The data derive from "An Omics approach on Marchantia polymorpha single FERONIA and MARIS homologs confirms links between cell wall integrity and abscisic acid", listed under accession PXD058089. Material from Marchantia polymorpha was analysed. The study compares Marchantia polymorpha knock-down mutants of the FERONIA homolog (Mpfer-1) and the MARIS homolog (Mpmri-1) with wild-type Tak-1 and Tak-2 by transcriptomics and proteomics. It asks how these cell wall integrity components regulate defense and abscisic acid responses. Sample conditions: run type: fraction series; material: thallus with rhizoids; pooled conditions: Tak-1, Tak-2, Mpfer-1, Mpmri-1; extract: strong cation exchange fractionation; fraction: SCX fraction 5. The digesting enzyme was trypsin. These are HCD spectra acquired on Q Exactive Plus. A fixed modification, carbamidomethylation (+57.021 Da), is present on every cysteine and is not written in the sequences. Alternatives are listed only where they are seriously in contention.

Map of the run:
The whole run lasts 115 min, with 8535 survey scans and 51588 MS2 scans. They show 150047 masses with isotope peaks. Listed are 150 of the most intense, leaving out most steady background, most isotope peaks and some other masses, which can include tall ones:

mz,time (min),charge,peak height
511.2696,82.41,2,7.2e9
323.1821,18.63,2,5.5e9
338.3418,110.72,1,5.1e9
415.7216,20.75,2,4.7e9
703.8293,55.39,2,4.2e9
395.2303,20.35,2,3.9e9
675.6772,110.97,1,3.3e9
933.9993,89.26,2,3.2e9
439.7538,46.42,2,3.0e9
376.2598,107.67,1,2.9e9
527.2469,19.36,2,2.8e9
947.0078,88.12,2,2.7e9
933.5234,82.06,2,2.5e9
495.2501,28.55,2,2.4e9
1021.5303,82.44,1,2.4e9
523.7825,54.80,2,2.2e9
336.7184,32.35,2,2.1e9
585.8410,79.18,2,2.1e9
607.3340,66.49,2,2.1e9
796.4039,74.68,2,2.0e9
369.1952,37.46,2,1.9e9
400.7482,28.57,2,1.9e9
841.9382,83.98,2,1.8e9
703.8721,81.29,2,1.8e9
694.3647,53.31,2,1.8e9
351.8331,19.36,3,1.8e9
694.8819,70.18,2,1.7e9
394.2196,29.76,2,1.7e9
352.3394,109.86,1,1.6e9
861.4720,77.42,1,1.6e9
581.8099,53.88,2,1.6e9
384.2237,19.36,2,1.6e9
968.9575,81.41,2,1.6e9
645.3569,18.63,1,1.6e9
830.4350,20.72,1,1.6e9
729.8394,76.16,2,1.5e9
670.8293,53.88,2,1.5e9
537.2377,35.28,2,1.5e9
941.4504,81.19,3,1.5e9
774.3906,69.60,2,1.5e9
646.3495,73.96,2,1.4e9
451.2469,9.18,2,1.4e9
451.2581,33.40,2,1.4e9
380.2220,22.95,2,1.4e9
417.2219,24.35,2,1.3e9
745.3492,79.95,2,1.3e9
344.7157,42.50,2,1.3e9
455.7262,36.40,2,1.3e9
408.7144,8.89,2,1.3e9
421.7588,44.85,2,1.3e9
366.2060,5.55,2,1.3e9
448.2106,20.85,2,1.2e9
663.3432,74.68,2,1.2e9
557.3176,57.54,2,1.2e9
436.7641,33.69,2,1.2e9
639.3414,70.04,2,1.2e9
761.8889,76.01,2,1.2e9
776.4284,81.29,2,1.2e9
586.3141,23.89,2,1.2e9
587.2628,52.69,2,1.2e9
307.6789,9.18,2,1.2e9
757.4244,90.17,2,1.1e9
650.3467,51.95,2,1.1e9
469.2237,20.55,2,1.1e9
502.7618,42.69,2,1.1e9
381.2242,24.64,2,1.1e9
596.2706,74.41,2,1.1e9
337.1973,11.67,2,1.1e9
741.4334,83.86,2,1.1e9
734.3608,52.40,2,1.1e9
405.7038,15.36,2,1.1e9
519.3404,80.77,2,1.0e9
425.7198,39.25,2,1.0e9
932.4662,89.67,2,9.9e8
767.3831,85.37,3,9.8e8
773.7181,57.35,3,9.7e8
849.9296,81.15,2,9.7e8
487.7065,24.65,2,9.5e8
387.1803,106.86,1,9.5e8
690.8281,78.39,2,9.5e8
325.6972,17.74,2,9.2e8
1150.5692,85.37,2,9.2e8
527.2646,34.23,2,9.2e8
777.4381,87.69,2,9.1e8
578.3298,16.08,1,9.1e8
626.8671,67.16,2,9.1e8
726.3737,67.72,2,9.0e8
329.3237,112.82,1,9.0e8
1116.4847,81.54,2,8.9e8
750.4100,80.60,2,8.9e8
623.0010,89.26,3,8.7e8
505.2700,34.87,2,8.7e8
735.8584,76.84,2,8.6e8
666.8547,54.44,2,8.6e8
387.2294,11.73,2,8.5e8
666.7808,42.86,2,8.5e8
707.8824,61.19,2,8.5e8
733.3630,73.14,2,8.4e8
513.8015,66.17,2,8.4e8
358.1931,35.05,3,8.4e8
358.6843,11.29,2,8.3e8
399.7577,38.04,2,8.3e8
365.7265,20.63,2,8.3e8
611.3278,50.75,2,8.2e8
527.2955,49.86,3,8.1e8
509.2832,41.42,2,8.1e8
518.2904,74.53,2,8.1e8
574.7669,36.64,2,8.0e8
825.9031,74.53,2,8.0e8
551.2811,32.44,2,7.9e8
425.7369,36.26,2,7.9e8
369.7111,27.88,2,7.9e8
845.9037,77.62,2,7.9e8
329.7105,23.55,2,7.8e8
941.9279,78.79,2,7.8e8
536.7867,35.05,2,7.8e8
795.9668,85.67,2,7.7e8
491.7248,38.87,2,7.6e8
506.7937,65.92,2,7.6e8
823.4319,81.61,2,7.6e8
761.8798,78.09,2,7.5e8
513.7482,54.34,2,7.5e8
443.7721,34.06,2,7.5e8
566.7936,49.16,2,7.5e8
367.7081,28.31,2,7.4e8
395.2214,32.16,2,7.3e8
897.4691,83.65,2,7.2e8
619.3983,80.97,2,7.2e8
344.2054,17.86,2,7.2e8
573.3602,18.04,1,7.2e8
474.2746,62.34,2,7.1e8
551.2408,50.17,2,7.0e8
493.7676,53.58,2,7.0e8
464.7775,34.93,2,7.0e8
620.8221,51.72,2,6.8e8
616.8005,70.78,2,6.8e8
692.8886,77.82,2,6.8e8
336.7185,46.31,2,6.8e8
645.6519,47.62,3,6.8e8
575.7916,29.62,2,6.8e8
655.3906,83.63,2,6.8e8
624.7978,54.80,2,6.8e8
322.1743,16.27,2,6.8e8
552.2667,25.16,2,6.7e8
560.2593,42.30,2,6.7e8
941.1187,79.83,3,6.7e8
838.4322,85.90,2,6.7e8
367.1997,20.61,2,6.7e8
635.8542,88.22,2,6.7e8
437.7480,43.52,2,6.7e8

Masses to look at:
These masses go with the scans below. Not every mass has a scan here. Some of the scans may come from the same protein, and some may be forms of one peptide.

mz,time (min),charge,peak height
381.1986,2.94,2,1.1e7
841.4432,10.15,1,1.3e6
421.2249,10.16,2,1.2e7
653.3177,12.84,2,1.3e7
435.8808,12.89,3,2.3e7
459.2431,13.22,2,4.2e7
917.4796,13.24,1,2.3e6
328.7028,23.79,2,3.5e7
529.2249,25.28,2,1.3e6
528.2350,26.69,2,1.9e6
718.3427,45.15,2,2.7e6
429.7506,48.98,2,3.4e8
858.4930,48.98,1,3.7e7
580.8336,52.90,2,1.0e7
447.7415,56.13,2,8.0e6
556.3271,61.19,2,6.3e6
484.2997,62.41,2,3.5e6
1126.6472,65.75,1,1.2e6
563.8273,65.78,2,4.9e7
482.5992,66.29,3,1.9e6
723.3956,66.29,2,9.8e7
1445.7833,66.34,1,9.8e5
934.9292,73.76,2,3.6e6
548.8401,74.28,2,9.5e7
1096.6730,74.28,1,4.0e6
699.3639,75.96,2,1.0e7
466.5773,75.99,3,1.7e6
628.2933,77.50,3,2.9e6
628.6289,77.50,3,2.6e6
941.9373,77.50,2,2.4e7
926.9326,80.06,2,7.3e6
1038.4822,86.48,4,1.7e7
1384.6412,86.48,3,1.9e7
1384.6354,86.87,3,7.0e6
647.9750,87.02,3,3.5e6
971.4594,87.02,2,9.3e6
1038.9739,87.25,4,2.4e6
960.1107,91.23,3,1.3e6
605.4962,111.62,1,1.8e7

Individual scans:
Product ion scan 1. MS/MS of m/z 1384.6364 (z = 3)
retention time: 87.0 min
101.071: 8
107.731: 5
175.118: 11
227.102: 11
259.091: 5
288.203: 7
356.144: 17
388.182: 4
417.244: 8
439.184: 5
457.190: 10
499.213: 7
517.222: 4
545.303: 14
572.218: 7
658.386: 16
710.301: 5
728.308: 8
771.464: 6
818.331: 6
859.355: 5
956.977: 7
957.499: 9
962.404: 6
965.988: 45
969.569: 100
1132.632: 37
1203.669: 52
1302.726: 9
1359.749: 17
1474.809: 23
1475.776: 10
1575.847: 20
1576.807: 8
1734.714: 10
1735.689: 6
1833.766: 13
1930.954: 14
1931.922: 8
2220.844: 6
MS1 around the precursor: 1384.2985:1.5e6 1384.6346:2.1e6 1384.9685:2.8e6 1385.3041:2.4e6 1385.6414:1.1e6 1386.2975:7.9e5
Labelled peaks:
m/z 969.569: y8
m/z 1203.669: y10
m/z 965.988: y17(2+)
m/z 1132.632: y9
m/z 1575.847: y14
m/z 1359.749: y12
m/z 356.144: int EEP
m/z 658.386: y5
m/z 545.303: y4
m/z 1930.954: y17
m/z 1833.766: b16
m/z 227.102: int EP
m/z 175.118: y1
m/z 1734.714: b15
m/z 457.190: int PEET
m/z 1302.726: y11
m/z 101.071: imm. Q
m/z 417.244: y3
m/z 288.203: y2
m/z 572.218: int PEETN(deam)
m/z 956.977: y17-H2O(2+)
m/z 499.213: b5-H2O
m/z 818.331: b14(2+)
m/z 771.464: y6
m/z 259.091: int EE
m/z 859.355: b15-NH3(2+)
m/z 388.182: b4
m/z 517.222: b5
Ranked matches:
  ASQTETEEDEEEKEVVEEEPEETN(deam)GVAYPTLLQELR as its M+1 isotope	90%

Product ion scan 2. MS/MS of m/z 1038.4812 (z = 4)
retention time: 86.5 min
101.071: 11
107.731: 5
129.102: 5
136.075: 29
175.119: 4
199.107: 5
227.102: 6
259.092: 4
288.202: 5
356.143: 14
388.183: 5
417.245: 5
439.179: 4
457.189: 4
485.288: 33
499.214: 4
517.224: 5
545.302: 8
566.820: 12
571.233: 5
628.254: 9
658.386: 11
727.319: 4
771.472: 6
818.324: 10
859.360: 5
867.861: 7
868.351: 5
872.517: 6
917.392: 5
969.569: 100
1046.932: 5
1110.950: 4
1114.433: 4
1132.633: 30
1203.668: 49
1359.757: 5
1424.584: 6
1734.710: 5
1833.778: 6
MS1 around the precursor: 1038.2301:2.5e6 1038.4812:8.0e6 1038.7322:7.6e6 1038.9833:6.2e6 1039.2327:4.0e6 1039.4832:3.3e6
Labelled peaks:
m/z 969.569: y8
m/z 1203.668: y10
m/z 485.288: y8(2+)
m/z 1132.633: y9
m/z 136.075: imm. Y
m/z 356.143: int EEP
m/z 566.820: y9(2+)
m/z 101.071: imm. Q
m/z 658.386: y5
m/z 818.324: b14(2+)
m/z 628.254: int PEETNG
m/z 545.302: y4
m/z 867.861: b15(2+)
m/z 227.102: int EP
m/z 872.517: y7
m/z 1424.584: b25(2+)
m/z 1833.778: b16
m/z 771.472: y6
m/z 1734.710: b15
m/z 388.183: b4
m/z 288.202: y2
m/z 199.107: int PT
m/z 1359.757: y12
m/z 517.224: b5
m/z 917.392: b16(2+)
m/z 417.245: y3
m/z 571.233: int PEETN
m/z 499.214: b5-H2O
m/z 457.189: int PEET
m/z 175.119: y1
m/z 1110.950: b19(2+)
m/z 259.092: int EE
Ranked matches:
  ASQTETEEDEEEKEVVEEEPEETNGVAYPTLLQELR as its M+1 isotope	90%
  ASQTETEEDEEEKEVVEEEPEETN(deam)GVAYPTLLQELR	10%
Either deamidation, or the instrument picked a heavier isotope.

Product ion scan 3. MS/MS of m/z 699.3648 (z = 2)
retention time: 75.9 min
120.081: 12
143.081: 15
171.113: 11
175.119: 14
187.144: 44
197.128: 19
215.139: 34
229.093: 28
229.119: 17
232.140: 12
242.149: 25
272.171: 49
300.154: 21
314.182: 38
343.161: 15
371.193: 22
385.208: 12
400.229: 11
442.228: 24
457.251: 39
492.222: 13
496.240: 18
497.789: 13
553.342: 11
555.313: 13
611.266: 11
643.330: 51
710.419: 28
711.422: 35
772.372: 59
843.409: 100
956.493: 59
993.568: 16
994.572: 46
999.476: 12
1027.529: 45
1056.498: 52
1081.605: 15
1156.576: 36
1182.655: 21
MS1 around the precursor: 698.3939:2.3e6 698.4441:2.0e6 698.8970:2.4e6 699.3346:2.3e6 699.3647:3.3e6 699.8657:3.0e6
Labelled peaks:
m/z 843.409: y7
m/z 956.493: y8
m/z 772.372: y6
m/z 643.330: y5
m/z 272.171: y2
m/z 1027.529: y9
m/z 457.251: y4
m/z 1156.576: y10
m/z 242.149: b3
m/z 442.228: b5
m/z 371.193: b4
m/z 300.154: int AVE
m/z 229.119: int VE
m/z 143.081: b2
m/z 175.119: y1
m/z 555.313: b6
m/z 385.208: int EALA
m/z 400.229: y3
m/z 171.113: int AV
Ranked matches:
  AAVEALAEWGQPR	99%
Looks chimeric with: GGGGIGFQLDYGEK, 2+, precursor 699.34. Ions: b4 229.093, y4 496.240, y5 611.266, y8 999.476, y9 1056.498

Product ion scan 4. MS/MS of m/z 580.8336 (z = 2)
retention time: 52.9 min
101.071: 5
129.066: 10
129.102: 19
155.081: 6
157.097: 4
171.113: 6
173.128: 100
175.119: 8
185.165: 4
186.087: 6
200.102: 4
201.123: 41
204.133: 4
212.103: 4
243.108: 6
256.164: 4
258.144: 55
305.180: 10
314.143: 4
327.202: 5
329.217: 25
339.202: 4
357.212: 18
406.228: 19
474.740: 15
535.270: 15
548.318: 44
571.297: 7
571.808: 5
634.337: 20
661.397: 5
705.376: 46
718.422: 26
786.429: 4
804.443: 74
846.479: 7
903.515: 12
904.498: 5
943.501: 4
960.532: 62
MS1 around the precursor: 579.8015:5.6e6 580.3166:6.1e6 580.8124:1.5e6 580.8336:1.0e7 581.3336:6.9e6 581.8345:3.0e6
Labelled peaks:
m/z 173.128: a2
m/z 804.443: y8
m/z 960.532: y10
m/z 258.144: b3
m/z 705.376: y7
m/z 201.123: b2
m/z 329.217: a4
m/z 634.337: y6
m/z 129.102: y1-H2O
m/z 406.228: y4
m/z 357.212: b4
m/z 535.270: y5
m/z 903.515: y9
m/z 305.180: y3
m/z 171.113: int LG
m/z 327.202: int GVVA
m/z 157.097: int GV
m/z 204.133: y2
m/z 339.202: b4-H2O
m/z 256.164: int GVV
m/z 943.501: y10-NH3
m/z 786.429: y8-H2O
Ranked matches:
  SLGVVAVETTGK	90%
Looks chimeric with: AGAGGQGLPLYR, 2+, precursor 580.31. Ions: b2 129.066, y1 175.119, b3 200.102, b5 314.143, y4 548.318, y5 661.397, y6 718.422, y7 846.479

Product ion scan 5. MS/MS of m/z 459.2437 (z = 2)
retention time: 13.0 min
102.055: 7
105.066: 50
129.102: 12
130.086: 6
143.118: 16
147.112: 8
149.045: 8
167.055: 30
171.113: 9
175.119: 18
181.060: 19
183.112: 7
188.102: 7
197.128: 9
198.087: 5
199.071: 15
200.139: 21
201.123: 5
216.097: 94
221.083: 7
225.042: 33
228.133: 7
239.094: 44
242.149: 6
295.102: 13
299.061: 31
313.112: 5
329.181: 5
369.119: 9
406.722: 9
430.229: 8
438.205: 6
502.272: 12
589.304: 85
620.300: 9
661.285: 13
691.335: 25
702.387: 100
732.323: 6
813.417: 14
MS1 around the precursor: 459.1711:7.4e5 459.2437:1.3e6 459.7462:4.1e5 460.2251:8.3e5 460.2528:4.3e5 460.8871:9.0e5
Labelled peaks:
m/z 702.387: y6
m/z 216.097: b2
m/z 589.304: y5
m/z 175.119: y1
m/z 199.071: b2-NH3
m/z 813.417: y7-NH3
m/z 502.272: y4
m/z 406.722: y7-H2O(2+)
m/z 188.102: a2
m/z 183.112: int IS-H2O
m/z 242.149: int QI
m/z 329.181: b3
m/z 198.087: b2-H2O
m/z 201.123: int IS
Ranked matches:
  SQISNNVR	95%

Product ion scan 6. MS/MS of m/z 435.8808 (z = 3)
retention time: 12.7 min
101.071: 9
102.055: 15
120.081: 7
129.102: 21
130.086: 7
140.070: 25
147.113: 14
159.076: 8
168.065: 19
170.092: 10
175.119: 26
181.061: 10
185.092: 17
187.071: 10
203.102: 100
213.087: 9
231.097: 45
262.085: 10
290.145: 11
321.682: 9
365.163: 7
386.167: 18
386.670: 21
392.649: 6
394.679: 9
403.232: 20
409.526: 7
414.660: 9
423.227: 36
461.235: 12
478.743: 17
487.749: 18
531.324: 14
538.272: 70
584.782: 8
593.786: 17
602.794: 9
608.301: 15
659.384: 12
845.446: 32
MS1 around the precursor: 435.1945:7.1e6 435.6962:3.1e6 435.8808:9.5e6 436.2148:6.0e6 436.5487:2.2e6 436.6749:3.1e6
Labelled peaks:
m/z 203.102: a2
m/z 538.272: y9(2+)
m/z 231.097: b2
m/z 423.227: y7(2+)
m/z 845.446: y7
m/z 175.119: y1
m/z 403.232: y3
m/z 487.749: y8(2+)
m/z 593.786: y10-H2O(2+)
m/z 478.743: y8-H2O(2+)
m/z 102.055: imm. E
m/z 531.324: y4
m/z 659.384: y5
m/z 290.145: y2
m/z 187.071: int EG
m/z 602.794: y10(2+)
m/z 213.087: b2-H2O
m/z 321.682: y5-NH3(2+)
m/z 101.071: imm. Q
m/z 159.076: int EG-CO
Ranked matches:
  TETEGEQKIDR	99%

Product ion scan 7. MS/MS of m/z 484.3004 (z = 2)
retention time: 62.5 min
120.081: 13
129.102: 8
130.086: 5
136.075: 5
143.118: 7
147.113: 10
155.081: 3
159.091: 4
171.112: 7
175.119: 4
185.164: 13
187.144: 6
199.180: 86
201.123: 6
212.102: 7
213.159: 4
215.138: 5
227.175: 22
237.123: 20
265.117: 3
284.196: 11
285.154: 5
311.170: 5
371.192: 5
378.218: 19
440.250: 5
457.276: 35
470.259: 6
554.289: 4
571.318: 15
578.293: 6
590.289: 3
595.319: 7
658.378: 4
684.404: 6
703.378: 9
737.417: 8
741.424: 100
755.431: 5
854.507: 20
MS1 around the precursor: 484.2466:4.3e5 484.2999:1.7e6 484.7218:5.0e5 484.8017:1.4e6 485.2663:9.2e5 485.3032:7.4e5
Labelled peaks:
m/z 741.424: y7
m/z 199.180: a2
m/z 457.276: y4
m/z 227.175: b2
m/z 854.507: y8
m/z 571.318: y5
m/z 284.196: b3
m/z 147.113: y1
m/z 129.102: y1-H2O
m/z 143.118: int LG-CO
m/z 212.102: int NP
m/z 171.112: int LG
m/z 684.404: y6
m/z 440.250: y4-NH3
m/z 311.170: int PNV
m/z 285.154: int GLN
m/z 130.086: y1-NH3
m/z 554.289: y5-NH3
Ranked matches:
  LLGLNPNVK	99%

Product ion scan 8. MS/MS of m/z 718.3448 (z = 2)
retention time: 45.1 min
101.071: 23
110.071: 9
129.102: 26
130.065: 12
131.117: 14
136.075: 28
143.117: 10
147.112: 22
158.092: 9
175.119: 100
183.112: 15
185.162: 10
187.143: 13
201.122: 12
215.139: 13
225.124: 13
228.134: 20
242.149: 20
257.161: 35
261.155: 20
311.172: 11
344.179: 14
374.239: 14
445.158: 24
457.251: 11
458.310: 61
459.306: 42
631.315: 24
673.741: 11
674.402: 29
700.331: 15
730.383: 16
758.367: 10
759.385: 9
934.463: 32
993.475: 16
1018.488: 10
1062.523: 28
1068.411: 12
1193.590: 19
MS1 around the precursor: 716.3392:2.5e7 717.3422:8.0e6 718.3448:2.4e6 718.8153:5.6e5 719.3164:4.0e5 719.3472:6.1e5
Labelled peaks: -
Ranked matches: no reliable match

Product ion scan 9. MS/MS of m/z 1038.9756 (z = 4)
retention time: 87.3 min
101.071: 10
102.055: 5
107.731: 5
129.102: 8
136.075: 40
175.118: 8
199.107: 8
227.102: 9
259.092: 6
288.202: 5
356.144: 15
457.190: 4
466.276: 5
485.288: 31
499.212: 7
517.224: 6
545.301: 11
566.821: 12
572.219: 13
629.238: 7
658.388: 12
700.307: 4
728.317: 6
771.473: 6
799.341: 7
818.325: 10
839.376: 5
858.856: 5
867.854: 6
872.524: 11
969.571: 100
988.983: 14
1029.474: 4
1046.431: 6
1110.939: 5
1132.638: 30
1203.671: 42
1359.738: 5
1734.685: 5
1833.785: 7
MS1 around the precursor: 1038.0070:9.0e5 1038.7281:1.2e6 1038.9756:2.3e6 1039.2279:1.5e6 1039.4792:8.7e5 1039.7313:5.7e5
Labelled peaks:
m/z 969.571: y8
m/z 1203.671: y10
m/z 136.075: imm. Y
m/z 485.288: y8(2+)
m/z 1132.638: y9
m/z 356.144: int EEP
m/z 572.219: int PEETN(deam)
m/z 658.388: y5
m/z 566.821: y9(2+)
m/z 872.524: y7
m/z 545.301: y4
m/z 818.325: b14(2+)
m/z 101.071: imm. Q
m/z 227.102: int EP
m/z 175.118: y1
m/z 199.107: int PT
m/z 1833.785: b16
m/z 499.212: b5-H2O
m/z 629.238: int PEETN(deam)G
m/z 867.854: b15(2+)
m/z 259.092: int EE
m/z 517.224: b5
m/z 1046.431: b18(2+)
m/z 771.473: y6
m/z 102.055: imm. E
m/z 288.202: y2
m/z 858.856: b15-H2O(2+)
m/z 457.190: int PEET
Ranked matches:
  ASQTETEEDEEEKEVVEEEPEETN(deam)GVAYPTLLQELR as its M+2 isotope	85%

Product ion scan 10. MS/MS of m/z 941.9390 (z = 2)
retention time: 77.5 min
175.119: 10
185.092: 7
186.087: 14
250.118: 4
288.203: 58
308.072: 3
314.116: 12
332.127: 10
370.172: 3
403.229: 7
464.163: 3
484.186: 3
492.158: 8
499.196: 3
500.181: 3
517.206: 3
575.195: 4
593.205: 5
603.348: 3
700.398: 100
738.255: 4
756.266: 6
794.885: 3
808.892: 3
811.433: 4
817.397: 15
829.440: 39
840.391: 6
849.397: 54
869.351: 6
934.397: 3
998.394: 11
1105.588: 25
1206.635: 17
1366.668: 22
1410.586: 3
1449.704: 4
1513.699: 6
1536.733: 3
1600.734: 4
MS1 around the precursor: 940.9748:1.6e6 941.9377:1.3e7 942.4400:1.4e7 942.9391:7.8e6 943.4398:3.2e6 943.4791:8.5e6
Labelled peaks:
m/z 700.398: y6
m/z 288.203: y2
m/z 849.397: y14(2+)
m/z 829.440: y7
m/z 1105.588: y9
m/z 1366.668: y11
m/z 1206.635: y10
m/z 817.397: y14-CH4SO(2+)
m/z 186.087: b2
m/z 314.116: int PSM(ox)-H2O
m/z 332.127: int PSM(ox)
m/z 175.119: y1
m/z 492.158: int PSM(ox)C
m/z 403.229: y3
m/z 185.092: int PS
m/z 840.391: y14-H2O(2+)
m/z 1513.699: y12
m/z 756.266: int PSM(ox)CTY
m/z 593.205: int PSM(ox)CT
m/z 1600.734: y13
m/z 1449.704: y12-CH4SO
m/z 811.433: y7-H2O
m/z 603.348: y5
m/z 1536.733: y13-CH4SO
m/z 308.072: int M(ox)C
m/z 499.196: b5-H2O
m/z 370.172: b4
m/z 517.206: b5
m/z 500.181: b5-NH3
Ranked matches:
  ANPSM(ox)CTYLEPSLDIR	99%

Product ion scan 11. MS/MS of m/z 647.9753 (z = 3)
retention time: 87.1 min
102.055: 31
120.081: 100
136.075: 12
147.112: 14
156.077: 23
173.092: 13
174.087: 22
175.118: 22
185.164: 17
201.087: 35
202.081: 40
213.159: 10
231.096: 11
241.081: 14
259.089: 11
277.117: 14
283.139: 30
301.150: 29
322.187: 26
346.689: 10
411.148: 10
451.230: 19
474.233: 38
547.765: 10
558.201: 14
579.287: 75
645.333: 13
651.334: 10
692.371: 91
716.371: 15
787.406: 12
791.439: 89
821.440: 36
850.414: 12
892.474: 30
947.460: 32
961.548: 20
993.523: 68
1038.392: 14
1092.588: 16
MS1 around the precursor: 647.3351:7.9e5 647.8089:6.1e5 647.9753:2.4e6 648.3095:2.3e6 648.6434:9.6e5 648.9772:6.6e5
Labelled peaks:
m/z 120.081: imm. F
m/z 692.371: y5
m/z 791.439: y6
m/z 579.287: y4
m/z 102.055: a1
m/z 322.187: y2
m/z 175.118: y1
m/z 961.548: y8
m/z 451.230: y3
m/z 185.164: int IV-CO
m/z 558.201: b5-H2O
m/z 241.081: b2-H2O
m/z 277.117: int EF
m/z 1038.392: b9
m/z 231.096: a2
m/z 259.089: b2
m/z 213.159: int IV
m/z 346.689: y5(2+)
Ranked matches:
  EESTEFEEGIVLQEFR	99%
Looks chimeric with: NSVTAGLEDLFK, 2+, precursor 647.34. Ions: y1 147.112, b2 202.081, b3 301.150, y5 651.334, y7 821.440, y8 892.474, y9 993.523, y10 1092.588

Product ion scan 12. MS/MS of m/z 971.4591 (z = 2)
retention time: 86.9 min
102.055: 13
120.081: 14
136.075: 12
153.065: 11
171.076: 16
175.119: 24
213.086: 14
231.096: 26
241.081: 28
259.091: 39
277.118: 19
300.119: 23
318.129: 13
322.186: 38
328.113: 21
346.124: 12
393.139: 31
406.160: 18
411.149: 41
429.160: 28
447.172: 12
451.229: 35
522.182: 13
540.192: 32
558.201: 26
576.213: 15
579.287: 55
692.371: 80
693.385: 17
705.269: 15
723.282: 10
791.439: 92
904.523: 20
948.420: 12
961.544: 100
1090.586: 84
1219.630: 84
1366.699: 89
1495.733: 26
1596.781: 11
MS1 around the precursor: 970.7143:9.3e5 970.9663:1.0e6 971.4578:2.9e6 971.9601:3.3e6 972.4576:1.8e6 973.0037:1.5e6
Same neutral mass as scan 11, in a different charge state and at about the same time. Recurring here: that scan's b2, y1, y2, y3, y4, y5, y6 and y8.
Labelled peaks:
m/z 961.544: y8
m/z 791.439: y6
m/z 1366.699: y11
m/z 1219.630: y10
m/z 1090.586: y9
m/z 692.371: y5
m/z 579.287: y4
m/z 259.091: b2
m/z 322.186: y2
m/z 451.229: y3
m/z 429.160: b4-H2O
m/z 241.081: b2-H2O
m/z 558.201: b5-H2O
m/z 231.096: a2
m/z 1495.733: y12
m/z 175.119: y1
m/z 328.113: b3-H2O
m/z 904.523: y7
m/z 277.118: int EF
m/z 406.160: int EFE
m/z 705.269: b6-H2O
m/z 576.213: b5
m/z 120.081: imm. F
m/z 102.055: a1
m/z 318.129: a3
m/z 346.124: b3
m/z 447.172: b4
m/z 1596.781: y13
m/z 723.282: b6
Ranked matches:
  EESTEFEEGIVLQEFR	99%

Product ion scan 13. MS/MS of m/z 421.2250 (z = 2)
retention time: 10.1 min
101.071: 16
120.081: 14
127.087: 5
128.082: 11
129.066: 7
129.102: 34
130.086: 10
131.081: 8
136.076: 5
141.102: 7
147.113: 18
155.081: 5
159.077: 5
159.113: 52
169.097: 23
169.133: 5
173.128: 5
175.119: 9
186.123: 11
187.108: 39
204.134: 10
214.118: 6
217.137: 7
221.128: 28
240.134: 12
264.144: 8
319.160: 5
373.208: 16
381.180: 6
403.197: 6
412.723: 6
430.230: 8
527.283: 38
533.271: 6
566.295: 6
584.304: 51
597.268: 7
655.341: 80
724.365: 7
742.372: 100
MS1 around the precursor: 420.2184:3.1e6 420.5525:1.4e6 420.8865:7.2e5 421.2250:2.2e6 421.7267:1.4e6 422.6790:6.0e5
Labelled peaks:
m/z 742.372: y8
m/z 655.341: y7
m/z 159.113: a2
m/z 584.304: y6
m/z 187.108: b2
m/z 527.283: y5
m/z 129.102: y1-H2O
m/z 169.097: b2-H2O
m/z 147.113: y1
m/z 373.208: y3
m/z 101.071: int AG-CO
m/z 240.134: b3-H2O
m/z 130.086: y1-NH3
m/z 264.144: y5(2+)
m/z 430.230: y4
m/z 131.081: int SA-CO
m/z 129.066: int AG
m/z 724.365: y8-H2O
m/z 566.295: b7
m/z 159.077: int SA
m/z 127.087: int GP-CO
m/z 155.081: int GP
Ranked matches:
  VSAGPGPEK	99%

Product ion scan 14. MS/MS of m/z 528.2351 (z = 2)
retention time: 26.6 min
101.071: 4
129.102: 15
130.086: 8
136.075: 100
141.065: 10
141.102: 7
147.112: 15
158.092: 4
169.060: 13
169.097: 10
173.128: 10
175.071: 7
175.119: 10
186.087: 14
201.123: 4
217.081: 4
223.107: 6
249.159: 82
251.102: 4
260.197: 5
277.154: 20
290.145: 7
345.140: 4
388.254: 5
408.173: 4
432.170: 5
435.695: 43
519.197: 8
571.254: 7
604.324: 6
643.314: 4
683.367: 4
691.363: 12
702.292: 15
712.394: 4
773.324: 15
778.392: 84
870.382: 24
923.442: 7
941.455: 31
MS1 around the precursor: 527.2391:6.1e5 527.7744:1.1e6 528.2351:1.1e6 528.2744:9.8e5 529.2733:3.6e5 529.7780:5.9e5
Labelled peaks:
m/z 136.075: imm. Y
m/z 435.695: y7(2+)
m/z 870.382: y7
m/z 702.292: y5
m/z 129.102: y1-H2O
m/z 147.112: y1
m/z 773.324: y6
m/z 186.087: b2
m/z 169.060: b2-NH3
m/z 169.097: int PA
m/z 130.086: y1-NH3
m/z 141.102: int PA-CO
m/z 571.254: y4
m/z 158.092: a2
Ranked matches:
  ANPAMCTYK	99%
Looks chimeric with: IYSSSEQIK, 2+, precursor 527.77. Ions: y2 260.197, b2 277.154, y3 388.254, y5 604.324, y6 691.363, y7 778.392, y8 941.455

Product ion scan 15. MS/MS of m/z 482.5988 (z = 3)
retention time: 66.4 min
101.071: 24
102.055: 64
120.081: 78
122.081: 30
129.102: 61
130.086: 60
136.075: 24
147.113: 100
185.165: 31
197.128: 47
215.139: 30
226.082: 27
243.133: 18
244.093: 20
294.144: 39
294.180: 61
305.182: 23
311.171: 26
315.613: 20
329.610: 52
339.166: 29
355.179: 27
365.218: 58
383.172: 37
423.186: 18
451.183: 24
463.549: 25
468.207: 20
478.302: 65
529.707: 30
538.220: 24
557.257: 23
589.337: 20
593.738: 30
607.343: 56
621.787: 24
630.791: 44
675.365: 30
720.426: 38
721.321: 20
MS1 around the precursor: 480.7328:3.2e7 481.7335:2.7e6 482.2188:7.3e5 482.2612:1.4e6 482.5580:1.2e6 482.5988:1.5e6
Labelled peaks:
m/z 147.113: y1
m/z 102.055: imm. E
m/z 129.102: y1-H2O
m/z 130.086: y1-NH3
m/z 185.165: a2
m/z 675.365: y6
m/z 101.071: imm. Q
m/z 305.182: y3
Ranked matches:
  LVNTLTEEIQTGK	90%
Looks chimeric with: ENLELAFK, 2+, precursor 482.26. Ions: b2 244.093, y2 294.180, y3 365.218, y4 478.302, y5 607.343, y6 720.426

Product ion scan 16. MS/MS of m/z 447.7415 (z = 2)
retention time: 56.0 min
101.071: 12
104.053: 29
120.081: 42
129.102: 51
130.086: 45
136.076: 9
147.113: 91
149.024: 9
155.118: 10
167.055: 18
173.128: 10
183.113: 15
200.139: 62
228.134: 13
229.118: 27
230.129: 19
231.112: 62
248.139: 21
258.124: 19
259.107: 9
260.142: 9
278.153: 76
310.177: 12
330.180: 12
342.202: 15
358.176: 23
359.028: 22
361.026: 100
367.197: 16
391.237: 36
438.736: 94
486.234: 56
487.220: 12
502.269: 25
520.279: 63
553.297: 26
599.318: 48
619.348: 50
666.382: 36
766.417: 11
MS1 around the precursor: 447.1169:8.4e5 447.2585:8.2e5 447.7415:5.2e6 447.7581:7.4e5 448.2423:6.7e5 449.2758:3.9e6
Labelled peaks:
m/z 438.736: prec-H2O(2+)
m/z 147.113: y1
m/z 278.153: y2
m/z 520.279: y4
m/z 486.234: b4-H2O
m/z 129.102: y1-H2O
m/z 619.348: y5
m/z 599.318: b5-H2O
m/z 130.086: y1-NH3
m/z 120.081: imm. F
m/z 391.237: y3
m/z 104.053: imm. M
m/z 229.118: int VE
m/z 502.269: y4-H2O
m/z 358.176: b3-NH3
m/z 248.139: a2
m/z 258.124: b2-H2O
m/z 342.202: int VEI
m/z 487.220: b4-NH3
m/z 310.177: y5(2+)
m/z 101.071: a1
m/z 766.417: y6
m/z 260.142: y2-H2O
m/z 259.107: b2-NH3
Ranked matches:
  QFVEIMK	99%

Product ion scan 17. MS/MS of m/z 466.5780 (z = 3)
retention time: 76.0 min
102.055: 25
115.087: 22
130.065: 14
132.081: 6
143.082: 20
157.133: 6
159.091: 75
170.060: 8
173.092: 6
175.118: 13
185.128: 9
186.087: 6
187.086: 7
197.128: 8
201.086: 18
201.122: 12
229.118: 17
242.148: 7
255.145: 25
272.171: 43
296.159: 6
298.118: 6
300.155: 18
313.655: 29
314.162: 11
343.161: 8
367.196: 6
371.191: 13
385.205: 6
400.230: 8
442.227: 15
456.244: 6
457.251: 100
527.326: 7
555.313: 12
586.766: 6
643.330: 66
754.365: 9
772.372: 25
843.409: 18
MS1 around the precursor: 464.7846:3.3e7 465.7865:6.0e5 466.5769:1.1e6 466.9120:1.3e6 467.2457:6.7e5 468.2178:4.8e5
The same neutral mass as scan 3, in a different charge state and at about the same time. The peaks in common include that scan's b6, y1, y2, y3, y4, y5, y6 and y7.
Labelled peaks:
m/z 457.251: y4
m/z 159.091: imm. W
m/z 643.330: y5
m/z 272.171: y2
m/z 313.655: y5-NH3(2+)
m/z 102.055: imm. E
m/z 255.145: y2-NH3
m/z 772.372: y6
m/z 115.087: a2
m/z 143.082: b2
m/z 843.409: y7
m/z 300.155: int AVE
m/z 201.086: int EA
m/z 229.118: int VE
m/z 442.227: b5
m/z 371.191: b4
m/z 175.118: y1
m/z 201.122: int VE-CO
m/z 555.313: b6
m/z 185.128: int AL
m/z 754.365: y6-H2O
m/z 400.230: y3
m/z 242.148: b3
m/z 157.133: int AL-CO
m/z 385.205: int EALA
m/z 173.092: int EA-CO
m/z 186.087: int GQ
Ranked matches:
  AAVEALAEWGQPR	99%

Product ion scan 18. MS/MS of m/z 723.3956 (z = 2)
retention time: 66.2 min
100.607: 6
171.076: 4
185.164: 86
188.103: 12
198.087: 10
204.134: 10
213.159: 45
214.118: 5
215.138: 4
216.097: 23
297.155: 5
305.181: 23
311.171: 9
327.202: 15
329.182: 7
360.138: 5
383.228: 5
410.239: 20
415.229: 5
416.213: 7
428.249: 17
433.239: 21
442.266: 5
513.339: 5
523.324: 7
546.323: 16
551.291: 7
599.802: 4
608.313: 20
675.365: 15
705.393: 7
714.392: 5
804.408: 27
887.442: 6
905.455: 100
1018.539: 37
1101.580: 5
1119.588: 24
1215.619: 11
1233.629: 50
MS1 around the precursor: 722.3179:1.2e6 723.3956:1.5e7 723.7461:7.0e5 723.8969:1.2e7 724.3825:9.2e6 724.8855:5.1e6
Labelled peaks:
m/z 905.455: y8
m/z 185.164: a2
m/z 1233.629: y11
m/z 213.159: b2
m/z 1018.539: y9
m/z 804.408: y7
m/z 1119.588: y10
m/z 305.181: y3
m/z 216.097: int NT
m/z 433.239: y4
m/z 608.313: y11-H2O(2+)
m/z 410.239: b4-H2O
m/z 428.249: b4
m/z 546.323: y5
m/z 675.365: y6
m/z 327.202: b3
m/z 188.103: int NT-CO
m/z 1215.619: y11-H2O
m/z 204.134: y2
m/z 198.087: int NT-H2O
m/z 523.324: b5-H2O
m/z 551.291: y10-H2O(2+)
m/z 416.213: y4-NH3
m/z 329.182: y6-H2O(2+)
m/z 887.442: y8-H2O
m/z 214.118: int VN
m/z 415.229: y4-H2O
m/z 714.392: prec-H2O(2+)
m/z 360.138: int TEE
m/z 1101.580: y10-H2O
m/z 215.138: int TL
Ranked matches:
  LVNTLTEEIQTGK	99%

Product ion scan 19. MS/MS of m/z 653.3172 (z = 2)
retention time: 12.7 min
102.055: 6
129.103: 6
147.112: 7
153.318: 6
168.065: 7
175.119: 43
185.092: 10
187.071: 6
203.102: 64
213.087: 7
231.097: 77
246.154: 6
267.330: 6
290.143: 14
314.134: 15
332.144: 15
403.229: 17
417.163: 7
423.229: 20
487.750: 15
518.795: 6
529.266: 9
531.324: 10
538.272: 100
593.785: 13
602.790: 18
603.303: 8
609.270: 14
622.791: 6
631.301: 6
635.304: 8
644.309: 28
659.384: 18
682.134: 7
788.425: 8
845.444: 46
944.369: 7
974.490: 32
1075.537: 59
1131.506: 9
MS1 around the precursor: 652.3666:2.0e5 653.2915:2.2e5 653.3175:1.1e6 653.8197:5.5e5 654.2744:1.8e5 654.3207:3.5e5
The same neutral mass as scan 6, at another charge and at about the same time. Shared peaks include that scan's y3, y4, y5, y7, y7(2+), y8(2+), y9(2+) and y10(2+).
Labelled peaks:
m/z 538.272: y9(2+)
m/z 231.097: b2
m/z 203.102: a2
m/z 1075.537: y9
m/z 845.444: y7
m/z 175.119: y1
m/z 974.490: y8
m/z 644.309: prec-H2O(2+)
m/z 423.229: y7(2+)
m/z 659.384: y5
m/z 602.790: y10(2+)
m/z 403.229: y3
m/z 332.144: b3
m/z 487.750: y8(2+)
m/z 314.134: b3-H2O
m/z 290.143: y2
m/z 593.785: y10-H2O(2+)
m/z 531.324: y4
m/z 529.266: y9-H2O(2+)
m/z 1131.506: b10
m/z 788.425: y6
m/z 417.163: int ETEG
m/z 213.087: b2-H2O
m/z 102.055: imm. E
m/z 187.071: int EG
Ranked matches:
  TETEGEQKIDR	99%

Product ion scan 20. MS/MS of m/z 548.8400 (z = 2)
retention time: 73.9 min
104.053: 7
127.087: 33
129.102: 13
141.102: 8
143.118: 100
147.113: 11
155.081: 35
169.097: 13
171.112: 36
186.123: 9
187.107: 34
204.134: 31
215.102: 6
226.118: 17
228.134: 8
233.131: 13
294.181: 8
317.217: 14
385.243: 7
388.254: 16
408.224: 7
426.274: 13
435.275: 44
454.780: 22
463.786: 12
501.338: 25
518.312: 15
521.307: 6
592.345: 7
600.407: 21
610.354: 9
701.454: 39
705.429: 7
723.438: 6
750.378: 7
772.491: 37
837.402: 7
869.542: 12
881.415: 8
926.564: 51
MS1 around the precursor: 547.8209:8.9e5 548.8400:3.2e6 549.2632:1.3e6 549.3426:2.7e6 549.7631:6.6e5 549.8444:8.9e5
Labelled peaks:
m/z 143.118: a2
m/z 926.564: y10
m/z 435.275: y9(2+)
m/z 701.454: y7
m/z 772.491: y8
m/z 171.112: b2
m/z 155.081: int GP
m/z 187.107: y2-NH3
m/z 127.087: int GP-CO
m/z 204.134: y2
m/z 501.338: y5
m/z 454.780: y10-H2O(2+)
m/z 600.407: y6
m/z 226.118: int GPA
m/z 388.254: y4
m/z 317.217: y3
m/z 426.274: y9-H2O(2+)
m/z 129.102: y1-H2O
m/z 169.097: int PA
m/z 869.542: y9
m/z 463.786: y10(2+)
m/z 147.113: y1
m/z 186.123: y2-H2O
m/z 228.134: b3
m/z 141.102: int PA-CO
m/z 385.243: int ATVL
Ranked matches:
  AVGPATVLAIGK	99%

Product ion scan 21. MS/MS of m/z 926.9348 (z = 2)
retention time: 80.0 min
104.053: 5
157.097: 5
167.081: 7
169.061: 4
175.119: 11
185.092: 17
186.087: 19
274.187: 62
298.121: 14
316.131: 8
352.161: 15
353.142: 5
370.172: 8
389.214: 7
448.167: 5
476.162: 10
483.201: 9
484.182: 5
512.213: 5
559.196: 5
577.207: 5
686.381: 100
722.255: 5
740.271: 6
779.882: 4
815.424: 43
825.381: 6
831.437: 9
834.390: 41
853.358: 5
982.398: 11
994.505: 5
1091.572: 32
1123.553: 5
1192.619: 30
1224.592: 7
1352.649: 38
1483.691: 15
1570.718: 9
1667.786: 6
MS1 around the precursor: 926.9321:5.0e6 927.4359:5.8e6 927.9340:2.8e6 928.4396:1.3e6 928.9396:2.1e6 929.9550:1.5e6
Labelled peaks:
m/z 686.381: y6
m/z 274.187: y2
m/z 815.424: y7
m/z 834.390: y14(2+)
m/z 1352.649: y11
m/z 1091.572: y9
m/z 1192.619: y10
m/z 186.087: b2
m/z 185.092: int PS
m/z 1483.691: y12
m/z 352.161: b4-H2O
m/z 298.121: int PSM-H2O
m/z 175.119: y1
m/z 476.162: int PSMC
m/z 483.201: b5-H2O
m/z 1570.718: y13
m/z 370.172: b4
m/z 316.131: int PSM
m/z 389.214: y3
m/z 167.081: int PS-H2O
m/z 825.381: y14-H2O(2+)
m/z 740.271: int PSMCTY
m/z 1667.786: y14
m/z 577.207: int PSMCT
m/z 157.097: int PS-CO
m/z 104.053: imm. M
m/z 353.142: b4-NH3
m/z 484.182: b5-NH3
m/z 169.061: b2-NH3
Ranked matches:
  ANPSMCTYLEPSLDVR	99%

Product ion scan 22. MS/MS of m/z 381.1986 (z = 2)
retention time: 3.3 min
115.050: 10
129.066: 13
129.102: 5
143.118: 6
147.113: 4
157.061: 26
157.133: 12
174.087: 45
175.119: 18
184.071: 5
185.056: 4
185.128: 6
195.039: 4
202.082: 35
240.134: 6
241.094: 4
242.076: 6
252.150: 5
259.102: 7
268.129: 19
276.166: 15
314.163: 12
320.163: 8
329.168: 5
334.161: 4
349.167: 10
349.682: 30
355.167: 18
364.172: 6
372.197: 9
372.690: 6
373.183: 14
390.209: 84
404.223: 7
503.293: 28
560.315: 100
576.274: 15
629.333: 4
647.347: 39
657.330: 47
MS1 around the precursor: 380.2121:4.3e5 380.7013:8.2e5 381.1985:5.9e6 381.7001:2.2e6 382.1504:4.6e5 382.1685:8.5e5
Labelled peaks:
m/z 560.315: y5
m/z 390.209: y3
m/z 174.087: a2
m/z 647.347: y6
m/z 202.082: b2
m/z 503.293: y4
m/z 175.119: y1
m/z 276.166: y2
m/z 373.183: y3-NH3
m/z 372.197: prec-H2O(2+)
m/z 259.102: b3
m/z 242.076: b3-NH3
m/z 184.071: b2-H2O
m/z 252.150: y4(2+)
m/z 629.333: y6-H2O
m/z 185.056: b2-NH3
m/z 241.094: b3-H2O
Ranked matches:
  NSGINTR	99%

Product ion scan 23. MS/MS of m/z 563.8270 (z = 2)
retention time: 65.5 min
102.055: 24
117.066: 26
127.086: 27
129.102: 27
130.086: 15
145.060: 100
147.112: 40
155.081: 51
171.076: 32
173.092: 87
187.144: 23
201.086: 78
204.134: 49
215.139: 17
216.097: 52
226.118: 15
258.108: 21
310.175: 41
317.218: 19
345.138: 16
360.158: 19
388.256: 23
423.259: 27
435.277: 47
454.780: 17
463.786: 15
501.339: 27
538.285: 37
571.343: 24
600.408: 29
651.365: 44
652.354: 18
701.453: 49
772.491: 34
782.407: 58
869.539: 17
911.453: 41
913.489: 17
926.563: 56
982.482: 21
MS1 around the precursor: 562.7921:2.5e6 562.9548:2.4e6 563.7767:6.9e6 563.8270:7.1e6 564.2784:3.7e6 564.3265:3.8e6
Labelled peaks:
m/z 173.092: a2
m/z 201.086: b2
m/z 926.563: y10
m/z 155.081: int GP
m/z 204.134: y2
m/z 701.453: y7
m/z 435.277: y9(2+)
m/z 147.112: y1
m/z 772.491: y8
m/z 600.408: y6
m/z 129.102: y1-H2O
m/z 127.086: int GP-CO
m/z 501.339: y5
m/z 102.055: imm. E
m/z 388.256: y4
m/z 258.108: b3
m/z 317.218: y3
m/z 454.780: y10-H2O(2+)
m/z 869.539: y9
m/z 463.786: y10(2+)
m/z 226.118: int GPA
m/z 130.086: y1-NH3
Ranked matches:
  AEGPATVLAIGK	99%

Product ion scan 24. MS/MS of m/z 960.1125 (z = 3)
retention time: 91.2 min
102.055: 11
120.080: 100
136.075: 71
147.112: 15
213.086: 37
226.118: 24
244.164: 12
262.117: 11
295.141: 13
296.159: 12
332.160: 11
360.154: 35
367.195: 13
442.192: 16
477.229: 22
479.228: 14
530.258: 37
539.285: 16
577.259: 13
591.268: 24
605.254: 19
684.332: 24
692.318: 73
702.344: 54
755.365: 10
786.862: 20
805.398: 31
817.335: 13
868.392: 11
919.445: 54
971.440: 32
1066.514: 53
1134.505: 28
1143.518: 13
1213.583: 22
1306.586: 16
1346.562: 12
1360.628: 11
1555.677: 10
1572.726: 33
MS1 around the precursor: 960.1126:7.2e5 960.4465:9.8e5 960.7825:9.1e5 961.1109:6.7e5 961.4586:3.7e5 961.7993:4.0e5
Labelled peaks:
m/z 120.080: imm. F
m/z 692.318: y6
m/z 136.075: imm. Y
m/z 919.445: y8
m/z 702.344: b7
m/z 1066.514: y9
m/z 530.258: int PPTAY
m/z 213.086: int PD
m/z 360.154: int PDF
m/z 1572.726: y13
m/z 805.398: y7
m/z 591.268: y5
m/z 684.332: b7-H2O
m/z 226.118: int PQ
m/z 1213.583: y10
m/z 477.229: y4
m/z 786.862: y13(2+)
m/z 605.254: int PQSEY
m/z 1306.586: b12
m/z 539.285: b6
m/z 442.192: int PQSE
m/z 147.112: y1
m/z 1143.518: b11
m/z 367.195: b4
m/z 295.141: int FF
m/z 296.159: int TPP
m/z 102.055: imm. E
m/z 868.392: y14(2+)
m/z 1360.628: y11
m/z 262.117: int FN
m/z 332.160: int AYP
m/z 1555.677: y13-NH3
Ranked matches:
  ATPPTAYPQSEYPDFFFNITNSNEK	99%

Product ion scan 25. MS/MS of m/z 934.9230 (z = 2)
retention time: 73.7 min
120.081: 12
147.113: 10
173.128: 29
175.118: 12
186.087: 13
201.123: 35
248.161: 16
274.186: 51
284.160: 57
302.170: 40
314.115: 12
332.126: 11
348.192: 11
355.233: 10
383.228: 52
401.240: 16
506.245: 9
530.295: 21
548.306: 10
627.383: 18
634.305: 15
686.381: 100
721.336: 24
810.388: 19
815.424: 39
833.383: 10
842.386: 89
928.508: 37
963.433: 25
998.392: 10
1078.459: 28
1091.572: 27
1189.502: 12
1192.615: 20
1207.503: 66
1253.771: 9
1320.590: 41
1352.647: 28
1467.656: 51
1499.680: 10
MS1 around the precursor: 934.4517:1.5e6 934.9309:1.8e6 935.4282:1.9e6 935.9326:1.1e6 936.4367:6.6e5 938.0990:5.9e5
Relative to scan 21, this peptide measures about 15.98 Da heavier. Recurring here: scan 21's b2, y1, y2, y6, y7, y9, y10 and y11. Moved by the same mass, divided by the ion's charge: scan 21's y12 to 1499.680, y14(2+) to 842.386.
Labelled peaks:
m/z 686.381: y6
m/z 842.386: y14(2+)
m/z 274.186: y2
m/z 815.424: y7
m/z 928.508: y8
m/z 1352.647: y11
m/z 1091.572: y9
m/z 1192.615: y10
m/z 810.388: y14-CH4SO(2+)
m/z 186.087: b2
m/z 314.115: int PSM(ox)-H2O
m/z 175.118: y1
m/z 332.126: int PSM(ox)
m/z 1499.680: y12
m/z 833.383: y14-H2O(2+)
Ranked matches:
  ANPSM(ox)CTYLEPSLDVR	90%
Looks chimeric with: SLTVFIEDNQSGAEETK, 2+, precursor 934.45. Ions: y1 147.113, b2 201.123, y2 248.161, b3 302.170, b4 401.240, y4 506.245, b5 548.306, y6 634.305, y7 721.336, y9 963.433, y10 1078.459, y11 1207.503, y12 1320.590, y13 1467.656

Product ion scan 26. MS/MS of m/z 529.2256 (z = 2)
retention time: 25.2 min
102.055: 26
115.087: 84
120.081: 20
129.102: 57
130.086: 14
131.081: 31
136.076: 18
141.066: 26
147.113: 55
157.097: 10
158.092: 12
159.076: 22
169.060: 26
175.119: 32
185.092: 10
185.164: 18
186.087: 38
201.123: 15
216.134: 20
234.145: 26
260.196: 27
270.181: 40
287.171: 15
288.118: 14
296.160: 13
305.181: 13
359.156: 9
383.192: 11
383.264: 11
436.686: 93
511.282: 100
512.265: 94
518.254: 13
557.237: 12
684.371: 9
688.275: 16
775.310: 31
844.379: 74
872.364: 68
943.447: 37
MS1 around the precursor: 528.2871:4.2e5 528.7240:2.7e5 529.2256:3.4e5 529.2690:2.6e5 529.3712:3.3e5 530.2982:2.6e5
Labelled peaks:
m/z 436.686: y7(2+)
m/z 872.364: y7
m/z 129.102: y1-H2O
m/z 147.113: y1
m/z 186.087: b2
m/z 775.310: y6
m/z 169.060: b2-NH3
m/z 136.076: imm. Y
m/z 688.275: y5
m/z 130.086: y1-NH3
m/z 158.092: a2
m/z 557.237: y4
Ranked matches:
  ANPSMCSYK	95%

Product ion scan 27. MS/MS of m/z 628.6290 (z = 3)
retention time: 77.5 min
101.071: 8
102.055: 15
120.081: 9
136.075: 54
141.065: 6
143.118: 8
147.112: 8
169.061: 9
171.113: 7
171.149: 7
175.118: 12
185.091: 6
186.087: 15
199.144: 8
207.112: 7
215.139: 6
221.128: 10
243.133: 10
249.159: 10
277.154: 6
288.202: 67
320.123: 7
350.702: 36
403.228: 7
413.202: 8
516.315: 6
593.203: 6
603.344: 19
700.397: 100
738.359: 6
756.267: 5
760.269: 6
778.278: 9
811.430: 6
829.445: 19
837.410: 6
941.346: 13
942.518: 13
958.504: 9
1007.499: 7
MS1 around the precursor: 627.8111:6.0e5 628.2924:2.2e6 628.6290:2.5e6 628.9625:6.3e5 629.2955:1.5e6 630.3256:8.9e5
Labelled peaks:
m/z 700.397: y6
m/z 288.202: y2
m/z 136.075: imm. Y
m/z 350.702: y6(2+)
m/z 603.344: y5
m/z 829.445: y7
m/z 186.087: b2
m/z 102.055: imm. E
m/z 942.518: y8
m/z 941.346: b8
m/z 175.118: y1
m/z 243.133: int LE
m/z 249.159: int YL-CO
m/z 169.061: b2-NH3
m/z 778.278: b7
m/z 413.202: int PSLD
m/z 403.228: y3
m/z 593.203: int PSM(ox)CT
m/z 185.091: int PS
m/z 760.269: b7-H2O
m/z 516.315: y4
m/z 215.139: int LE-CO
m/z 277.154: int YL
m/z 811.430: y7-H2O
m/z 756.267: int PSM(ox)CTY
Ranked matches:
  ANPSM(ox)CTYLEPSLDIR as its M+1 isotope	95%

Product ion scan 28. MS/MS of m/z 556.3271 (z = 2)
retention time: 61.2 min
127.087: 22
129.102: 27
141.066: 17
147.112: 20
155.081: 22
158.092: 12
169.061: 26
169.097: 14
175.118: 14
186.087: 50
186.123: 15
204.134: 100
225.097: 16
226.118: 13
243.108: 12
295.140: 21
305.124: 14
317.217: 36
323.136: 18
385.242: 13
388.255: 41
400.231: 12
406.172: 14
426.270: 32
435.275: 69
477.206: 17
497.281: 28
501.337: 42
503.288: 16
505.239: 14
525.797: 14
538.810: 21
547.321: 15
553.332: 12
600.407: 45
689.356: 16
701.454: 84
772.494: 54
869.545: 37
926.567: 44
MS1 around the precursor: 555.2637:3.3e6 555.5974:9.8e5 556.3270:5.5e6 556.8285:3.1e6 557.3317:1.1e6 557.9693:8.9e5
Labelled peaks:
m/z 204.134: y2
m/z 701.454: y7
m/z 435.275: y9(2+)
m/z 772.494: y8
m/z 186.087: b2
m/z 600.407: y6
m/z 926.567: y10
m/z 501.337: y5
m/z 388.255: y4
m/z 869.545: y9
m/z 317.217: y3
m/z 426.270: y9-H2O(2+)
m/z 129.102: y1-H2O
m/z 169.061: b2-NH3
m/z 155.081: int GP
m/z 127.087: int GP-CO
m/z 147.112: y1
m/z 323.136: b4-NH3
m/z 225.097: b3-H2O
m/z 547.321: prec-H2O(2+)
m/z 186.123: y2-H2O
m/z 169.097: int PA
m/z 226.118: int GPA
m/z 385.242: int ATVL
m/z 158.092: a2
m/z 243.108: b3
m/z 553.332: int PATVLA
Ranked matches:
  ANGPATVLAIGK	99%

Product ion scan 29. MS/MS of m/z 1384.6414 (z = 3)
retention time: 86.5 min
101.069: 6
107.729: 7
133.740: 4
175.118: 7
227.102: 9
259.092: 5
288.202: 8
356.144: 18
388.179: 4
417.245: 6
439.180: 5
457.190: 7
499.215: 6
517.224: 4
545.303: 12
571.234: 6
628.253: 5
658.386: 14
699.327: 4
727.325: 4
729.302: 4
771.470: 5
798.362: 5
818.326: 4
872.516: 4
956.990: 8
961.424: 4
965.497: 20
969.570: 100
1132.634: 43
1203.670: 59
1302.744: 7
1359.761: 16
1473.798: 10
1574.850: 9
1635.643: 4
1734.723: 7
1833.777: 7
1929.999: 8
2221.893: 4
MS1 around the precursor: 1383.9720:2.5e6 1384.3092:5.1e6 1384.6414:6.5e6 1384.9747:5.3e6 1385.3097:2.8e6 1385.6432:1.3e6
Labelled peaks:
m/z 969.570: y8
m/z 1203.670: y10
m/z 1132.634: y9
m/z 965.497: y17(2+)
m/z 356.144: int EEP
m/z 1359.761: y12
m/z 658.386: y5
m/z 545.303: y4
m/z 1473.798: y13
m/z 1574.850: y14
m/z 227.102: int EP
m/z 956.990: y17-NH3(2+)
m/z 288.202: y2
m/z 1929.999: y17
m/z 175.118: y1
m/z 1734.723: b15
m/z 1833.777: b16
m/z 457.190: int PEET
m/z 1302.744: y11
m/z 417.245: y3
m/z 101.069: imm. Q
m/z 571.234: int PEETN
m/z 499.215: b5-H2O
m/z 628.253: int PEETNG
m/z 259.092: int EE
m/z 771.470: y6
m/z 388.179: b4
m/z 818.326: b14(2+)
m/z 517.224: b5
m/z 729.302: b7-H2O
m/z 1635.643: b14
m/z 872.516: y7
Ranked matches:
  ASQTETEEDEEEKEVVEEEPEETNGVAYPTLLQELR as its M+2 isotope	99%

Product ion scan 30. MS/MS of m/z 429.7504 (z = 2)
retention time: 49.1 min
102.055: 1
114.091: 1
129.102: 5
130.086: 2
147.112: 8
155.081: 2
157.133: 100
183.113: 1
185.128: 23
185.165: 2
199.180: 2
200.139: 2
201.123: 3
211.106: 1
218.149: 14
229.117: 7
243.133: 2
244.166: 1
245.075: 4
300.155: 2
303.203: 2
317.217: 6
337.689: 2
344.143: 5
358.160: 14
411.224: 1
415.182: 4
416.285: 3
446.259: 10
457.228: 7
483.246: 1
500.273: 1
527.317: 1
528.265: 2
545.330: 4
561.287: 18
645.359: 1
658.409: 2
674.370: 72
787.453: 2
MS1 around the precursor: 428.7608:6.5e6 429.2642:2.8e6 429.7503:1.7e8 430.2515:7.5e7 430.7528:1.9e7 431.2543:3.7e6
Labelled peaks:
m/z 157.133: a2
m/z 674.370: y6
m/z 185.128: b2
m/z 561.287: y5
m/z 358.160: int LDE
m/z 218.149: y2
m/z 446.259: y4
m/z 147.112: y1
m/z 229.117: int LD
m/z 457.228: int LDEV
m/z 317.217: y3
m/z 344.143: int DEV
m/z 129.102: y1-H2O
m/z 245.075: int DE
m/z 415.182: int DEVA
m/z 201.123: y2-NH3
m/z 787.453: y7
m/z 130.086: y1-NH3
m/z 200.139: y2-H2O
m/z 300.155: int EVA
m/z 337.689: y6(2+)
m/z 102.055: imm. E
Ranked matches:
  AILDEVAK	99%
Looks chimeric with: EALELGVK, 2+, precursor 429.75. Ions: y3 303.203, y4 416.285, y5 545.330, y6 658.409

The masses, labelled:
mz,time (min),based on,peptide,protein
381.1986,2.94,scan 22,NSGINTR,Chalcone synthase (A0A176VJT9)
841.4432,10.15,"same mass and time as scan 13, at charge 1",VSAGPGPEK,GrpE protein homolog (A0A176WGI7)
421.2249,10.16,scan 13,VSAGPGPEK,GrpE protein homolog (A0A176WGI7)
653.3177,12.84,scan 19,TETEGEQKIDR,GrpE protein homolog (A0A176WGI7)
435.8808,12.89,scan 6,TETEGEQKIDR,GrpE protein homolog (A0A176WGI7)
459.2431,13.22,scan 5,SQISNNVR,GrpE protein homolog (A0A176WGI7)
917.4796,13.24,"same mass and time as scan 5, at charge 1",SQISNNVR,GrpE protein homolog (A0A176WGI7)
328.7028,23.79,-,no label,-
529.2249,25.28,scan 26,ANPSMCSYK,a variant or close relative of Chalcone synthase (A0A176VJT9)
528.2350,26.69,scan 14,ANPAMCTYK,a variant or close relative of Chalcone synthase (A0A176VJT9)
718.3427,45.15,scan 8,no label,-
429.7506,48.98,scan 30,AILDEVAK,Chalcone synthase (A0A176VJT9)
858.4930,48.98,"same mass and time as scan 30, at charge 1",AILDEVAK,Chalcone synthase (A0A176VJT9)
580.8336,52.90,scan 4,SLGVVAVETTGK,GrpE protein homolog (A0A176WGI7)
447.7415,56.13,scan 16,QFVEIMK,GrpE protein homolog (A0A176WGI7)
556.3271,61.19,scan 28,ANGPATVLAIGK,a variant or close relative of Chalcone synthase (A0A176VJT9)
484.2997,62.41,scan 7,LLGLNPNVK,Chalcone synthase (A0A176VJT9)
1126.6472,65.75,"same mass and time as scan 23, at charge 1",AEGPATVLAIGK,Chalcone synthase (A0A176VJT9)
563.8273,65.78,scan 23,AEGPATVLAIGK,Chalcone synthase (A0A176VJT9)
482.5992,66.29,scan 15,LVNTLTEEIQTGK,GrpE protein homolog (A0A176WGI7)
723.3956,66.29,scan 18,LVNTLTEEIQTGK,GrpE protein homolog (A0A176WGI7)
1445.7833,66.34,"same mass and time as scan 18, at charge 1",LVNTLTEEIQTGK,GrpE protein homolog (A0A176WGI7)
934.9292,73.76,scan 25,ANPSM(ox)CTYLEPSLDVR,a variant or close relative of Chalcone synthase (A0A176VJT9)
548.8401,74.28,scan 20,AVGPATVLAIGK,a variant or close relative of Chalcone synthase (A0A176VJT9)
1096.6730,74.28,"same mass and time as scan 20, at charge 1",AVGPATVLAIGK,a variant or close relative of Chalcone synthase (A0A176VJT9)
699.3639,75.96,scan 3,AAVEALAEWGQPR,a variant or close relative of Chalcone synthase (A0A176VJT9)
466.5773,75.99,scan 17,AAVEALAEWGQPR,a variant or close relative of Chalcone synthase (A0A176VJT9)
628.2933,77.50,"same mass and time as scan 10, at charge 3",ANPSM(ox)CTYLEPSLDIR,Chalcone synthase (A0A176VJT9)
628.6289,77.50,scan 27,ANPSM(ox)CTYLEPSLDIR as its M+1 isotope,Chalcone synthase (A0A176VJT9)
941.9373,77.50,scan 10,ANPSM(ox)CTYLEPSLDIR,Chalcone synthase (A0A176VJT9)
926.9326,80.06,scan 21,ANPSMCTYLEPSLDVR,a variant or close relative of Chalcone synthase (A0A176VJT9)
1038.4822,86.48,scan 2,ASQTETEEDEEEKEVVEEEPEETNGVAYPTLLQELR as its M+1 isotope,GrpE protein homolog (A0A176WGI7)
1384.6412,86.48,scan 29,ASQTETEEDEEEKEVVEEEPEETNGVAYPTLLQELR as its M+2 isotope,GrpE protein homolog (A0A176WGI7)
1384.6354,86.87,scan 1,ASQTETEEDEEEKEVVEEEPEETN(deam)GVAYPTLLQELR as its M+1 isotope,GrpE protein homolog (A0A176WGI7)
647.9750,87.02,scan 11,EESTEFEEGIVLQEFR,GrpE protein homolog (A0A176WGI7)
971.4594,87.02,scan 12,EESTEFEEGIVLQEFR,GrpE protein homolog (A0A176WGI7)
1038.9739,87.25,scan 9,ASQTETEEDEEEKEVVEEEPEETN(deam)GVAYPTLLQELR as its M+2 isotope,GrpE protein homolog (A0A176WGI7)
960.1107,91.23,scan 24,ATPPTAYPQSEYPDFFFNITNSNEK,a variant or close relative of Chalcone synthase (A0A176VJT9)
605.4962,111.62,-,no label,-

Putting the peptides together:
- Scans 1, 2, 4, 5, 6, 9, 11, 12, 13, 15, 16, 18, 19 and 29: 8 peptides of GrpE protein homolog (AXG93_2772s1130, A0A176WGI7). These scans cover residues 69-104, 135-147, 169-176, 199-209, 217-235, 248-263 and 280-288 of its 308 residues.
- Scans 3, 7, 10, 14, 17, 20, 21, 22, 23, 24, 25, 26, 27, 28 and 30: 12 peptides of Chalcone synthase (AXG93_3833s1060, A0A176VJT9) or of its close relatives.